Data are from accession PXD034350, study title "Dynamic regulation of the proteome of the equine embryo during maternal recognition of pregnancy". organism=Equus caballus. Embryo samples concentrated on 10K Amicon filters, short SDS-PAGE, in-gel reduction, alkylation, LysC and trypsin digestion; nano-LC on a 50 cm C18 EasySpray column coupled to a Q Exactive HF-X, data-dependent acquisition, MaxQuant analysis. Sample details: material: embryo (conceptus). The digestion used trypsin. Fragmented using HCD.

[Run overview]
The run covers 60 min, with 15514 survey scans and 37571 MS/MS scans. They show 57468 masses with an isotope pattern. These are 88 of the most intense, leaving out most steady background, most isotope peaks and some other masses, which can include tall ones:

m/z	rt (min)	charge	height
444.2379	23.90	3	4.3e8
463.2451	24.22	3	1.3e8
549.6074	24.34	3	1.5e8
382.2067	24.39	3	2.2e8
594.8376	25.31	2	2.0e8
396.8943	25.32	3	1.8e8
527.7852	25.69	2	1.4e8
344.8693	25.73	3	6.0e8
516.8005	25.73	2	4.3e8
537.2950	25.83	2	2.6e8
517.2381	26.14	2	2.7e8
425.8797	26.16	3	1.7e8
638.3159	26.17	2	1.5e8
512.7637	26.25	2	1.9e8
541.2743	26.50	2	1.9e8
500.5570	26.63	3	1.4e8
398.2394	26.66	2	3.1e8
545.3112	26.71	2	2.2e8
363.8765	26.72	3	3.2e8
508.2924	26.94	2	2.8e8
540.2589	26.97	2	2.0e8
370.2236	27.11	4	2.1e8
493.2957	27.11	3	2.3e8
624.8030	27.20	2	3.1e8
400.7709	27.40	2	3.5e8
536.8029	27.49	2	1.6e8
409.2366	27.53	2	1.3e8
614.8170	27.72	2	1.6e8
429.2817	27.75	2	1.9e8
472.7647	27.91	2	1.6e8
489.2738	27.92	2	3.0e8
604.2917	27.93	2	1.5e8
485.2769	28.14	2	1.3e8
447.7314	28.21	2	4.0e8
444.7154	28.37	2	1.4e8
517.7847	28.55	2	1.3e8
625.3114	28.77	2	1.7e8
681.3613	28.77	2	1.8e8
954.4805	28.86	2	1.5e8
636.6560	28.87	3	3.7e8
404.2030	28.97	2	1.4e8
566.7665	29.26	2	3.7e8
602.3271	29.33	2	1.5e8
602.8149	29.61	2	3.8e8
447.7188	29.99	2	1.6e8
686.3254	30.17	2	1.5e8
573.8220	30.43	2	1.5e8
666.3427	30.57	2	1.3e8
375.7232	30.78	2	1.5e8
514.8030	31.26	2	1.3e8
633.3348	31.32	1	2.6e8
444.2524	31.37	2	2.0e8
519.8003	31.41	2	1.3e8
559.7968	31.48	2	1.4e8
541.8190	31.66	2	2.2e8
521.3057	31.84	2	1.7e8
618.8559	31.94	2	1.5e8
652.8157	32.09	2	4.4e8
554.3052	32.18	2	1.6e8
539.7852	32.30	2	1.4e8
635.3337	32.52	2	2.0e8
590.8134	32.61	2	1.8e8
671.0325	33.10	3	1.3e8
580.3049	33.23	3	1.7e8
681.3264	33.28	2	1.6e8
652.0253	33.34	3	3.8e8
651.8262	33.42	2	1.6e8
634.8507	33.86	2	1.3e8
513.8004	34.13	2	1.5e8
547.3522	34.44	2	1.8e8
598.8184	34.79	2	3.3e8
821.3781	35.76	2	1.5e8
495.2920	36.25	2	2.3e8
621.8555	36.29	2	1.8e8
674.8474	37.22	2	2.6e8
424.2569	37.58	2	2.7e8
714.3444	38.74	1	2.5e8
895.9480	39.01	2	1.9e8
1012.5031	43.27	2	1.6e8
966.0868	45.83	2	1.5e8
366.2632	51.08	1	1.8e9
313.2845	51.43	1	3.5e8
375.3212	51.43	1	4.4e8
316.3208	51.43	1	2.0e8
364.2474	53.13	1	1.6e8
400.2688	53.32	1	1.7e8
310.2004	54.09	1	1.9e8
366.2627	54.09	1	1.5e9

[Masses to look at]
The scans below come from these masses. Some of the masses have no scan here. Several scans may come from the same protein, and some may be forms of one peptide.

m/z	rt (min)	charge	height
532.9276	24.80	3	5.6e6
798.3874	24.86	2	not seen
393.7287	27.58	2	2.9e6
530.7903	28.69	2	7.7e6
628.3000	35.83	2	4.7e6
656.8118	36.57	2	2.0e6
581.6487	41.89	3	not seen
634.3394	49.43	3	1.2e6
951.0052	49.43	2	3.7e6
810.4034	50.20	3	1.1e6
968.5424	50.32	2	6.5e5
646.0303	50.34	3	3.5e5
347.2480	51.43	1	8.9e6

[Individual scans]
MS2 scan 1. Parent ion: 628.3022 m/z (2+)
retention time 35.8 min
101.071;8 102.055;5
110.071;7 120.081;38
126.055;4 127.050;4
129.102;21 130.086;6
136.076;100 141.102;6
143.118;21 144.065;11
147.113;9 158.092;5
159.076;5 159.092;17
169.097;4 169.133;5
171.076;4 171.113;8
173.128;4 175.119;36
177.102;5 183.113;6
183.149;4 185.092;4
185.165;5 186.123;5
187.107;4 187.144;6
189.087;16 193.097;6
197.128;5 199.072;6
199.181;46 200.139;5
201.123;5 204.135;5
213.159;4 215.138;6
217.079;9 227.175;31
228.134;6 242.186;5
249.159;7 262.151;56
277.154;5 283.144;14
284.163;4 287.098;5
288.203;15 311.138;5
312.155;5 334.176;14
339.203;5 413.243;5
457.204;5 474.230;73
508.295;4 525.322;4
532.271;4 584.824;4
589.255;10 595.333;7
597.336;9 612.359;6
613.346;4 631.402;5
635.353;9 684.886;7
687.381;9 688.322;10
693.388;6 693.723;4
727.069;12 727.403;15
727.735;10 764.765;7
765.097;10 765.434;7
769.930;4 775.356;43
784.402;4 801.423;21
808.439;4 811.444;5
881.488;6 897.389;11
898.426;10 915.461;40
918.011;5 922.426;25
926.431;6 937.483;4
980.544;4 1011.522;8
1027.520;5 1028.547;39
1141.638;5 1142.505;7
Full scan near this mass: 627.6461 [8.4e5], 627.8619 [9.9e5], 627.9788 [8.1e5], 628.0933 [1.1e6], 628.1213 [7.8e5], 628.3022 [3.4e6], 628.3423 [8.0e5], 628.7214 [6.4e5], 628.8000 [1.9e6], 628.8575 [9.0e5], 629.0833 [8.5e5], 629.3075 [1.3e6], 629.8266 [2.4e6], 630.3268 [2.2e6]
Call: LGYFSVDPDSR, 99%
What each peak is:
| m/z | ion |
|---|---|
| 175.119 | y1 |
| 262.151 | y2 |
| 474.230 | y4 |
| 589.255 | y5 |
| 688.322 | y6 |
| 775.356 | y7 |
| 922.426 | y8 |
| 1142.505 | y10 |
| 171.113 | b2 |
| 334.176 | b3 |
| 158.092 | y1-NH3 |
| 457.204 | y4-NH3 |
| 143.118 | a2 |
| 312.155 | int. VDP |
| 120.081 | F immonium |
| 136.076 | Y immonium |

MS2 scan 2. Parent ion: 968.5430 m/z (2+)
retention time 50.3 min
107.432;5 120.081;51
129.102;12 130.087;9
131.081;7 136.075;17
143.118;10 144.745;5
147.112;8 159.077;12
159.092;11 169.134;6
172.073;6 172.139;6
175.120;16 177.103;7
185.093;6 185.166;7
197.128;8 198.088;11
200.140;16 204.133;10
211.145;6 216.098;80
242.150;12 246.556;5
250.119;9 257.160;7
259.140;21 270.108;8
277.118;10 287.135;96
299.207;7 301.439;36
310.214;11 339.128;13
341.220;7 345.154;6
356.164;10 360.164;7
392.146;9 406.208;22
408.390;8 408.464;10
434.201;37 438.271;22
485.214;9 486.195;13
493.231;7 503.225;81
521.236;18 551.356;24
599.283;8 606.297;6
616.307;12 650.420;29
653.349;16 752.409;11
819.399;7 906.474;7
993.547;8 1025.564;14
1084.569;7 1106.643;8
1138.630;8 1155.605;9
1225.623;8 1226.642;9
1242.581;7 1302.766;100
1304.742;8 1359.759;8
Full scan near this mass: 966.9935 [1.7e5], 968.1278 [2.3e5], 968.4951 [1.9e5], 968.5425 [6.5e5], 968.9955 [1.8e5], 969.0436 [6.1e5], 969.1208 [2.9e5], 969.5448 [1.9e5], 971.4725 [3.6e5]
Call: (+57.02)-TGAFSIPVIQIVYETLK, 90%
What each peak is:
| m/z | ion |
|---|---|
| 147.112 | y1 |
| 653.349 | y5 |
| 752.409 | y6 |
| 993.547 | y8 |
| 1106.643 | y9 |
| 1302.766 | y11 |
| 159.077 | b1 |
| 216.098 | b2 |
| 287.135 | b3 |
| 434.201 | b4 |
| 521.236 | b5 |
| 129.102 | y1-H2O |
| 130.087 | y1-NH3 |
| 198.088 | b2-H2O |
| 503.225 | b5-H2O |
| 616.307 | b6-H2O |
| 131.081 | a1 |
| 259.140 | a3 |
| 406.208 | a4 |
| 169.134 | int. PV-CO |
| 197.128 | int. PV |
| 211.145 | int. IP |
| 242.150 | int. IQ |
| 310.214 | int. IPV |
| 341.220 | int. VIQ |
| 438.271 | int. PVIQ |
| 493.231 | int. VYET |
| 551.356 | int. PVIQI |
| 650.420 | int. PVIQIV |
| 120.081 | F immonium |
| 136.075 | Y immonium |

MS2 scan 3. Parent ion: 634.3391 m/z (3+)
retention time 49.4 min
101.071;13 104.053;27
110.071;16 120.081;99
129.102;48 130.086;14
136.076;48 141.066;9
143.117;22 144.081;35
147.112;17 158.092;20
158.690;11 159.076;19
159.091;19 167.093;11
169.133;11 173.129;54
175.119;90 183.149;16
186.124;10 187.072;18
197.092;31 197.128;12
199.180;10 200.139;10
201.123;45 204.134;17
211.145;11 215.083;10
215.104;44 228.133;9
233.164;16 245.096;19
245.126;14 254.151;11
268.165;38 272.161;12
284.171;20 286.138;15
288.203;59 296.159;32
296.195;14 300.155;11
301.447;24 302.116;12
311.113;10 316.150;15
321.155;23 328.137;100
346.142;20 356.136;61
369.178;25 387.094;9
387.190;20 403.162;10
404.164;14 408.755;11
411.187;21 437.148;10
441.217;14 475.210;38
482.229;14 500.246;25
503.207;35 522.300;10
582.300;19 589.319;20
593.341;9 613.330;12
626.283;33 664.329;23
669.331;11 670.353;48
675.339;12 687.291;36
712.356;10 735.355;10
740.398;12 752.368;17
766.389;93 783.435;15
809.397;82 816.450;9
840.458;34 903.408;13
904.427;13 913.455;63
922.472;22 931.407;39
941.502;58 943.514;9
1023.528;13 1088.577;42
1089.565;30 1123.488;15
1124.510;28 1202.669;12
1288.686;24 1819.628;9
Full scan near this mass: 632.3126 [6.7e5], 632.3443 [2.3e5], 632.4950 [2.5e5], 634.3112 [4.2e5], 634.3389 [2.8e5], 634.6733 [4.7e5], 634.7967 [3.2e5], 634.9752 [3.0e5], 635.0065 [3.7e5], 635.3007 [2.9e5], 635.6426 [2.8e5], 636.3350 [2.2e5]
Call: (+42.01)-ATVDALSLFTGLGLSEHK, 99%
What each peak is:
| m/z | ion |
|---|---|
| 147.112 | y1 |
| 284.171 | y2 |
| 500.246 | y4 |
| 670.353 | y6 |
| 783.435 | y7 |
| 840.458 | y8 |
| 941.502 | y9 |
| 1088.577 | y10 |
| 215.104 | b2 |
| 613.330 | b6 |
| 1288.686 | b13 |
| 129.102 | y1-H2O |
| 130.086 | y1-NH3 |
| 197.092 | b2-H2O |
| 296.159 | b3-H2O |
| 411.187 | b4-H2O |
| 482.229 | b5-H2O |
| 228.133 | int. GLG |
| 254.151 | int. ALS-H2O |
| 272.161 | int. ALS |
| 286.138 | int. VDA |
| 300.155 | int. DAL |
| 316.150 | int. TVD |
| 387.190 | int. TVDA |
| 110.071 | H immonium |
| 120.081 | F immonium |

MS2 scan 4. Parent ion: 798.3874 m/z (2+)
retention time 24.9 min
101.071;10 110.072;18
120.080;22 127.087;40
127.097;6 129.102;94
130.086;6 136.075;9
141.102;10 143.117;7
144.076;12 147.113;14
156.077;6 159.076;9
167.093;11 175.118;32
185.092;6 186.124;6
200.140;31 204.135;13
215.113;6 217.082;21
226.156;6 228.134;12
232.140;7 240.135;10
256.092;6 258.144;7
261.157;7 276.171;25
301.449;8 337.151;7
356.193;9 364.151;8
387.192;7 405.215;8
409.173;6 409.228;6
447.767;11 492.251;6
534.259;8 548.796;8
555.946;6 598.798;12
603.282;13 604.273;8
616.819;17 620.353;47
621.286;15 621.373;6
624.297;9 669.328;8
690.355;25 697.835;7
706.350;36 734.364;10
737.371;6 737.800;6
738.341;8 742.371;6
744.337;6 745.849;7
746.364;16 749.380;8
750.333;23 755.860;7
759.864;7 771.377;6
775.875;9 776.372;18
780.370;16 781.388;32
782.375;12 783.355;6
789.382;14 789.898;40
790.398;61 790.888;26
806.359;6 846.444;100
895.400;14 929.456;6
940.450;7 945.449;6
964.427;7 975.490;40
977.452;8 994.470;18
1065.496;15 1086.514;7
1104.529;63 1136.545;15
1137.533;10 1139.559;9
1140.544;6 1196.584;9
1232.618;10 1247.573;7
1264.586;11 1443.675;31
Call: TDFKEEPEPGYKR, 99%
What each peak is:
| m/z | ion |
|---|---|
| 175.118 | y1 |
| 620.353 | y5 |
| 749.380 | y6 |
| 846.444 | y7 |
| 975.490 | y8 |
| 1104.529 | y9 |
| 1232.618 | y10 |
| 616.819 | y10++ |
| 690.355 | y11++ |
| 217.082 | b2 |
| 364.151 | b3 |
| 492.251 | b4 |
| 621.286 | b5 |
| 750.333 | b6 |
| 1086.514 | y9-H2O |
| 603.282 | b5-H2O |
| 789.382 | precursor-H2O++ |
| 405.215 | int. FKE |
| 534.259 | int. FKEE |
| 120.080 | F immonium |
| 136.075 | Y immonium |

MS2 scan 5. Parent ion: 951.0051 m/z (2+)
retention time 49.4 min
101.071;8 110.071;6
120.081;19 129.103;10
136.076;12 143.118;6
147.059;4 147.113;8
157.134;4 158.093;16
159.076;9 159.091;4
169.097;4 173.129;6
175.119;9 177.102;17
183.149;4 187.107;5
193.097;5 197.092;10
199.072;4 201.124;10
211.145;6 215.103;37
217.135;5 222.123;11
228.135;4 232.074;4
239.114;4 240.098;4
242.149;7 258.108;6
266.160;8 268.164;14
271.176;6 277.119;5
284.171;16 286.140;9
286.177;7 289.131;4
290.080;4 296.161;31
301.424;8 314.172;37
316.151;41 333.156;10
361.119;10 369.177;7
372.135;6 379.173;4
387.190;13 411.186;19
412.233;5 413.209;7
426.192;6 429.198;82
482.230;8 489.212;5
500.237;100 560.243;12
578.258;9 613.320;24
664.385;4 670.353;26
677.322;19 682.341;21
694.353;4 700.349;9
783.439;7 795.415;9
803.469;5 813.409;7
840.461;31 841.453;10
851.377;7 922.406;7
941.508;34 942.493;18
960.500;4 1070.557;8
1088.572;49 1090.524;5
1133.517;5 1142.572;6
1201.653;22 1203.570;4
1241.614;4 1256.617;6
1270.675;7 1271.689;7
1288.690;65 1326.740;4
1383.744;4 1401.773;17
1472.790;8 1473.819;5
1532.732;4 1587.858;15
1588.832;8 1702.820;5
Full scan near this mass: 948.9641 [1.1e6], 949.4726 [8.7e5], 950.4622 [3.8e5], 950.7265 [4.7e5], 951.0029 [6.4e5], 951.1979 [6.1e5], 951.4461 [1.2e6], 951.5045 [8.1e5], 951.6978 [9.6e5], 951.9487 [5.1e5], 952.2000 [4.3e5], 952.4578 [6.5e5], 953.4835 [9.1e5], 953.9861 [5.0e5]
Same neutral mass as scan 3, at another charge and at about the same time. The peaks in common include scan 3's b13, y1, y2, y6, y7, y8, y9 and y10.
Call: (+42.01)-ATVDALSLFTGLGLSEHK, 99%
What each peak is:
| m/z | ion |
|---|---|
| 147.113 | y1 |
| 284.171 | y2 |
| 413.209 | y3 |
| 670.353 | y6 |
| 783.439 | y7 |
| 840.461 | y8 |
| 941.508 | y9 |
| 1088.572 | y10 |
| 1201.653 | y11 |
| 1472.790 | y14 |
| 1587.858 | y15 |
| 215.103 | b2 |
| 314.172 | b3 |
| 429.198 | b4 |
| 500.237 | b5 |
| 613.320 | b6 |
| 700.349 | b7 |
| 960.500 | b9 |
| 1288.690 | b13 |
| 1401.773 | b14 |
| 129.103 | y1-H2O |
| 266.160 | y2-H2O |
| 1070.557 | y10-H2O |
| 197.092 | b2-H2O |
| 296.161 | b3-H2O |
| 411.186 | b4-H2O |
| 482.230 | b5-H2O |
| 682.341 | b7-H2O |
| 795.415 | b8-H2O |
| 1270.675 | b13-H2O |
| 1383.744 | b14-H2O |
| 187.107 | a2 |
| 286.177 | a3 |
| 942.493 | precursor-NH3++ |
| 159.076 | int. TG |
| 173.129 | int. TV-CO |
| 201.124 | int. TV |
| 228.135 | int. GLG |
| 286.140 | int. VDA |
| 316.151 | int. TVD |
| 387.190 | int. TVDA |
| 110.071 | H immonium |
| 120.081 | F immonium |
| 1271.689 | b13-H2O M+1 |

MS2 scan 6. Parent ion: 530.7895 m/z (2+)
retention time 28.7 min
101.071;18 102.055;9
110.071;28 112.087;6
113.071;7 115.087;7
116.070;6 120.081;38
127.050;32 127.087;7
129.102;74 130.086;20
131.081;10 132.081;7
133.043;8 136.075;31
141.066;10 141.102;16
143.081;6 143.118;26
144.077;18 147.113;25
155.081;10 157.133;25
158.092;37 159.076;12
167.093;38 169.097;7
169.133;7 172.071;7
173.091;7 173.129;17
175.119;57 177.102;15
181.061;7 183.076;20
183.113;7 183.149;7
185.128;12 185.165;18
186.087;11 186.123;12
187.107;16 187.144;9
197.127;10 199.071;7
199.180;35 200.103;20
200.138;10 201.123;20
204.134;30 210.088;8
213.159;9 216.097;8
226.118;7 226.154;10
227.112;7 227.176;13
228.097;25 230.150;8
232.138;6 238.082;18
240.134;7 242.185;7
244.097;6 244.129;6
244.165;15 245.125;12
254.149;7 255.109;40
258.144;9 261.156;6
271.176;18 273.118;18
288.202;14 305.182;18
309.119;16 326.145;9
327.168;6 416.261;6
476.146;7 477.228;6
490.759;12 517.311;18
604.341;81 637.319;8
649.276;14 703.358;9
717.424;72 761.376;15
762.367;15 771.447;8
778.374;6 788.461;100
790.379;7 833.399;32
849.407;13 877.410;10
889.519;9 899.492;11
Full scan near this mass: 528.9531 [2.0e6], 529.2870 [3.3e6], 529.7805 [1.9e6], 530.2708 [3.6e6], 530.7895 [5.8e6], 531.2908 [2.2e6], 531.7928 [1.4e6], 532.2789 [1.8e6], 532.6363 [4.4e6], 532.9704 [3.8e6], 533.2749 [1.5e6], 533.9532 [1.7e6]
Call: (+57.02)-NTALSTQLR, 90%
What each peak is:
| m/z | ion |
|---|---|
| 175.119 | y1 |
| 288.202 | y2 |
| 416.261 | y3 |
| 517.311 | y4 |
| 604.341 | y5 |
| 717.424 | y6 |
| 788.461 | y7 |
| 172.071 | b1 |
| 273.118 | b2 |
| 158.092 | y1-NH3 |
| 271.176 | y2-NH3 |
| 255.109 | b2-H2O |
| 326.145 | b3-H2O |
| 144.077 | a1 |
| 245.125 | a2 |
| 101.071 | Q immonium |
| 112.087 | R-NH3 immonium |

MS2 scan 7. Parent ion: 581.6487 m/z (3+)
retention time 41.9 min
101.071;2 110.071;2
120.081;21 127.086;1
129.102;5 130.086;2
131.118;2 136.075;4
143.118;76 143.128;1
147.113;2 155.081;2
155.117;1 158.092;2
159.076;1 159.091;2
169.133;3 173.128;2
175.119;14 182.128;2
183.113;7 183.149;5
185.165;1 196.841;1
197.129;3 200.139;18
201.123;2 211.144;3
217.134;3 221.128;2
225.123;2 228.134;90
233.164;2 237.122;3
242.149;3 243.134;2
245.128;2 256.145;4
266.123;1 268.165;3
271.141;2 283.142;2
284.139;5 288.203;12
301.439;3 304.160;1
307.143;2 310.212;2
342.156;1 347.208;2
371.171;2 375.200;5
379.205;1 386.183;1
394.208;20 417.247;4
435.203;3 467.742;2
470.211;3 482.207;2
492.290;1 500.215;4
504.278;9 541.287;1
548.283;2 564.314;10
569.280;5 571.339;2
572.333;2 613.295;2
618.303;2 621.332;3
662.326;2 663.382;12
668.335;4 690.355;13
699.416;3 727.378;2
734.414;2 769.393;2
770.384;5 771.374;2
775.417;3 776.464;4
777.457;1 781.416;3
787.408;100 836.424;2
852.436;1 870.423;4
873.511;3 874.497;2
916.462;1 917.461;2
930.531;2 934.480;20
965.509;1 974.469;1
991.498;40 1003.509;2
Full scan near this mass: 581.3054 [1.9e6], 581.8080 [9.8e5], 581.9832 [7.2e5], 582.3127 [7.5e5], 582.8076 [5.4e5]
Call: GFHQVPFGPIVFIER, 90%
What each peak is:
| m/z | ion |
|---|---|
| 175.119 | y1 |
| 304.160 | y2 |
| 417.247 | y3 |
| 564.314 | y4 |
| 663.382 | y5 |
| 776.464 | y6 |
| 873.511 | y7 |
| 930.531 | y8 |
| 342.156 | b3 |
| 470.211 | b4 |
| 569.280 | b5 |
| 870.423 | b8 |
| 158.092 | y1-NH3 |
| 541.287 | a5 |
| 101.071 | Q immonium |
| 110.071 | H immonium |
| 120.081 | F immonium |

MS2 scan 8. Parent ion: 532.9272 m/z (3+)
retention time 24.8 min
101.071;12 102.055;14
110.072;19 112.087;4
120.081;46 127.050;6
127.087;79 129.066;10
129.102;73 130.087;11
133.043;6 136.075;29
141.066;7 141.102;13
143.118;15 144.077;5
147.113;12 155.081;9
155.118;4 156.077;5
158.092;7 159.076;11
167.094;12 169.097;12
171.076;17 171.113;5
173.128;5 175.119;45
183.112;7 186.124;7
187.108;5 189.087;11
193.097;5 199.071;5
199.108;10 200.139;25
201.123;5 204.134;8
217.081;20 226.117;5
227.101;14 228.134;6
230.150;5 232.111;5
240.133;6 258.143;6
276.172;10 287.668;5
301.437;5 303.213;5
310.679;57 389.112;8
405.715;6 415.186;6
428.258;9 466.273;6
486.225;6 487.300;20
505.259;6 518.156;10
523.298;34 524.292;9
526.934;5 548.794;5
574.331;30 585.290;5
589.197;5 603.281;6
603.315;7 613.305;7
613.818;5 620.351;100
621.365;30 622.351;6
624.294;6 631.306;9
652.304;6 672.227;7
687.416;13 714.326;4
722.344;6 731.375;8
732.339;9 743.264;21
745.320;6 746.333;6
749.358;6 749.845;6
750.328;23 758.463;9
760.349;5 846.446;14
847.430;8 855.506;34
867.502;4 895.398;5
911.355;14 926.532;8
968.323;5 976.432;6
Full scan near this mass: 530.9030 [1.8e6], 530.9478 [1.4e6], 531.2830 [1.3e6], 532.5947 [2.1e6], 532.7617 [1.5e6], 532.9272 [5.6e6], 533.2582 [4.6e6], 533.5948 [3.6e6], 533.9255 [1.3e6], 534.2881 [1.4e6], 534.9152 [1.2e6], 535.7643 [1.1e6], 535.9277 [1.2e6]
Call: TDFKEEPEPGYKR via the M+1 peak, 99%
What each peak is:
| m/z | ion |
|---|---|
| 175.119 | y1 |
| 303.213 | y2 |
| 466.273 | y3 |
| 523.298 | y4 |
| 620.351 | y5 |
| 310.679 | y5++ |
| 846.446 | y7 |
| 217.081 | b2 |
| 750.328 | b6 |
| 976.432 | b8 |
| 158.092 | y1-NH3 |
| 731.375 | y6-H2O |
| 199.071 | b2-H2O |
| 603.281 | b5-H2O |
| 415.186 | b7-H2O++ |
| 189.087 | a2 |
| 102.055 | E immonium |
| 112.087 | R-NH3 immonium |
| 120.081 | F immonium |
| 136.075 | Y immonium |

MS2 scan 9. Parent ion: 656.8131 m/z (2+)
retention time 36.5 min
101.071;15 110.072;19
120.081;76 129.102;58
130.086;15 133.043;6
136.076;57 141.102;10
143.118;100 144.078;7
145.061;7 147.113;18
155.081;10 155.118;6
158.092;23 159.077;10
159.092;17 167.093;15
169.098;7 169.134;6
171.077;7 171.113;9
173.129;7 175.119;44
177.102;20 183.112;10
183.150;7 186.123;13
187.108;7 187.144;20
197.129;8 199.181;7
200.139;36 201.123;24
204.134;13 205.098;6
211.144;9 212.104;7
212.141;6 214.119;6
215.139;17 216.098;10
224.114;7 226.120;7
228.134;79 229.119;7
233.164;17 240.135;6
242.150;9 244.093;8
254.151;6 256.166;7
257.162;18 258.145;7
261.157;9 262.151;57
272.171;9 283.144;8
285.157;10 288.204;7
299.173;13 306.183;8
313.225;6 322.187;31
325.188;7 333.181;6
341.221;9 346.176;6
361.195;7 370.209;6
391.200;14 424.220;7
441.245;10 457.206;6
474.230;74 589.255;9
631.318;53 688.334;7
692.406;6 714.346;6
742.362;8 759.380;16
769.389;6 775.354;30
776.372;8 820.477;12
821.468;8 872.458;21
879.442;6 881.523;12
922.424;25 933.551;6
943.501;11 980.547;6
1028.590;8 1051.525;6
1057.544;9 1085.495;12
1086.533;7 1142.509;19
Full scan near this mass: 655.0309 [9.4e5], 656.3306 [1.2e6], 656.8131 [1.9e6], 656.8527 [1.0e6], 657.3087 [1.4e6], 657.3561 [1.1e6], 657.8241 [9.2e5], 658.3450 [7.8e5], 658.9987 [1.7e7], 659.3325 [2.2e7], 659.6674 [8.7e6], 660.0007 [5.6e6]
Compared with scan 1, the neutral mass is about 57.02 Da heavier. The peaks in common include scan 1's y1, y2, y4, y5, y7, y8 and y10. Moved by the same mass: that scan's b2 to 228.134, b3 to 391.200.
Call: (+57.02)-LGYFSVDPDSR, 85%
What each peak is:
| m/z | ion |
|---|---|
| 175.119 | y1 |
| 262.151 | y2 |
| 474.230 | y4 |
| 589.255 | y5 |
| 775.354 | y7 |
| 922.424 | y8 |
| 1085.495 | y9 |
| 1142.509 | y10 |
| 171.113 | b1 |
| 228.134 | b2 |
| 391.200 | b3 |
| 158.092 | y1-NH3 |
| 457.206 | y4-NH3 |
| 143.118 | a1 |
| 200.139 | a2 |
| 169.098 | int. SV-H2O |
| 187.108 | int. SV |
| 120.081 | F immonium |
| 136.076 | Y immonium |

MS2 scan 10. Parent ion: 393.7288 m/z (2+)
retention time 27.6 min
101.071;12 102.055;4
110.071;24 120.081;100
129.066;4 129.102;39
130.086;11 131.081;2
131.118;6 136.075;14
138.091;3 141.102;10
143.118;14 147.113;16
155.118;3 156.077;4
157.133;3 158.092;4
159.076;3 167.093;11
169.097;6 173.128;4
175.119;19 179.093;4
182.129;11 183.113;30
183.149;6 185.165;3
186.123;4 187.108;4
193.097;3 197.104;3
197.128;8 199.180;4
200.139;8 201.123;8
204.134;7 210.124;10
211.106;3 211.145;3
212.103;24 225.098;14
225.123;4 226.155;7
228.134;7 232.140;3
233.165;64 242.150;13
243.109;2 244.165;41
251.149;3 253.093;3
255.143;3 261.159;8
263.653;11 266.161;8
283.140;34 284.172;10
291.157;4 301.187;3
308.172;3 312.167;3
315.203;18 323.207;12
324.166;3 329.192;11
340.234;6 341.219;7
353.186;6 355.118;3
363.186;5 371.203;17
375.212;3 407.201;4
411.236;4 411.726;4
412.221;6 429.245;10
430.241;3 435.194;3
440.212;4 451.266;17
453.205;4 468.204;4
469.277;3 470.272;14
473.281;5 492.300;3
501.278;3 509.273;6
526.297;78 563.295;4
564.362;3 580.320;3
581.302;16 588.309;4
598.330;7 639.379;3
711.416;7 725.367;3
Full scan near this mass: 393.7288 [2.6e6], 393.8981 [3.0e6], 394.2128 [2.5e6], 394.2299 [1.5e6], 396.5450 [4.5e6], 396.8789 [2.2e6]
Call: FLPNAPK, 95%
What each peak is:
| m/z | ion |
|---|---|
| 147.113 | y1 |
| 244.165 | y2 |
| 315.203 | y3 |
| 429.245 | y4 |
| 526.297 | y5 |
| 263.653 | y5++ |
| 639.379 | y6 |
| 261.159 | b2 |
| 129.102 | y1-H2O |
| 130.086 | y1-NH3 |
| 226.155 | y2-H2O |
| 411.236 | y4-H2O |
| 412.221 | y4-NH3 |
| 509.273 | y5-NH3 |
| 233.165 | a2 |
| 283.140 | int. PNA |
| 120.081 | F immonium |
Likely interfering peptide: QVLQLQVSHK/3 at m/z 393.90, with b2 228.134, y2 284.172, b3 341.219, y3 371.203, b4 469.277, y4 470.272, y5 598.330, y6 711.416

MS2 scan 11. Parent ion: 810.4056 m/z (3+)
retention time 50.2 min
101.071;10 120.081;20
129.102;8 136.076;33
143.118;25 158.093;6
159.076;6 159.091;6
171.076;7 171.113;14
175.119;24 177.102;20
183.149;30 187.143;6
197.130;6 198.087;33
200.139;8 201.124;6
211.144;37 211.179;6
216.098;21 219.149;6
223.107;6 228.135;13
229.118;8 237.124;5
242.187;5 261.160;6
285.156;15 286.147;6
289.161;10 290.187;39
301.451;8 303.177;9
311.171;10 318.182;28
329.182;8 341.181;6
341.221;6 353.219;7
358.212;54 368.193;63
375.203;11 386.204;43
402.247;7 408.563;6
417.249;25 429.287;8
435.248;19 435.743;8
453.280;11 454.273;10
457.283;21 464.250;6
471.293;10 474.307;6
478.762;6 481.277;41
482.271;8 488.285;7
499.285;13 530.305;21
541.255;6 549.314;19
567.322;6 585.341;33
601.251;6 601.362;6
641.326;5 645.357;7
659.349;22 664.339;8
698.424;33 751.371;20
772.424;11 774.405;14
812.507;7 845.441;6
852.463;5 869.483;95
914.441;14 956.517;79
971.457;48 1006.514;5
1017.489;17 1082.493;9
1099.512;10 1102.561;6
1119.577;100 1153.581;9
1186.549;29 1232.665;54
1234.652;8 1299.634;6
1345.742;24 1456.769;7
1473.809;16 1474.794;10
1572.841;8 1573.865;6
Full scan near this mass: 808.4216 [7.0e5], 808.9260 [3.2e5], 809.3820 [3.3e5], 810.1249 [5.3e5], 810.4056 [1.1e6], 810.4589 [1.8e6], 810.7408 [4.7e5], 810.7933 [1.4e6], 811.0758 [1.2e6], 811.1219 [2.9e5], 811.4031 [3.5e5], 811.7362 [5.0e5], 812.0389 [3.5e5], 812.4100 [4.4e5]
Call: (+57.02)-FLVLDEADGLLSQGYSDFINR, 70%
What each peak is:
| m/z | ion |
|---|---|
| 175.119 | y1 |
| 289.161 | y2 |
| 402.247 | y3 |
| 549.314 | y4 |
| 664.339 | y5 |
| 751.371 | y6 |
| 914.441 | y7 |
| 971.457 | y8 |
| 1099.512 | y9 |
| 1186.549 | y10 |
| 1299.634 | y11 |
| 318.182 | b2 |
| 417.249 | b3 |
| 645.357 | b5 |
| 774.405 | b6 |
| 845.441 | b7 |
| 1017.489 | b9 |
| 158.093 | y1-NH3 |
| 1082.493 | y9-NH3 |
| 541.255 | y9-H2O++ |
| 177.102 | a1 |
| 290.187 | a2 |
| 311.171 | int. LSQ-H2O |
| 329.182 | int. LSQ |
| 375.203 | int. FIN |
| 386.204 | int. LSQG |
| 101.071 | Q immonium |
| 120.081 | F immonium |
| 136.076 | Y immonium |

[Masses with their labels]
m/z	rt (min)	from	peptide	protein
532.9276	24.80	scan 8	TDFKEEPEPGYKR via the M+1 peak	QARS1
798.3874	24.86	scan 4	TDFKEEPEPGYKR	QARS1
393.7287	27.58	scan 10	FLPNAPK	DDX1
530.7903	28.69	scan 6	(+57.02)-NTALSTQLR	QARS1
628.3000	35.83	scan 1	LGYFSVDPDSR	QARS1
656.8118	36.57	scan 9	(+57.02)-LGYFSVDPDSR	QARS1
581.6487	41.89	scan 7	GFHQVPFGPIVFIER	QARS1
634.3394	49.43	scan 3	(+42.01)-ATVDALSLFTGLGLSEHK	QARS1
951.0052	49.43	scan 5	(+42.01)-ATVDALSLFTGLGLSEHK	QARS1
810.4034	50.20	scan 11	(+57.02)-FLVLDEADGLLSQGYSDFINR (uncertain)	DDX1, if the peptide is right
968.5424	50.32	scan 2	(+57.02)-TGAFSIPVIQIVYETLK	DDX1
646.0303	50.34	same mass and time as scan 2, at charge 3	(+57.02)-TGAFSIPVIQIVYETLK	DDX1
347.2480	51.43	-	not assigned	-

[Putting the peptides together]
- Scans 1, 3, 4, 5, 6, 7, 8 and 9: 5 peptides of Glutamine--tRNA ligase (QARS1, F6WN90). These scans cover residues 2-19, 26-34, 573-600 and 717-727 of its 746 residues.
- Scans 2 and 10: 2 peptides of ATP-dependent RNA helicase (DDX1, A0A5F5PUY6). These scans cover residues 118-134 and 347-353 of its 805 residues. Scan 11 may belong here too.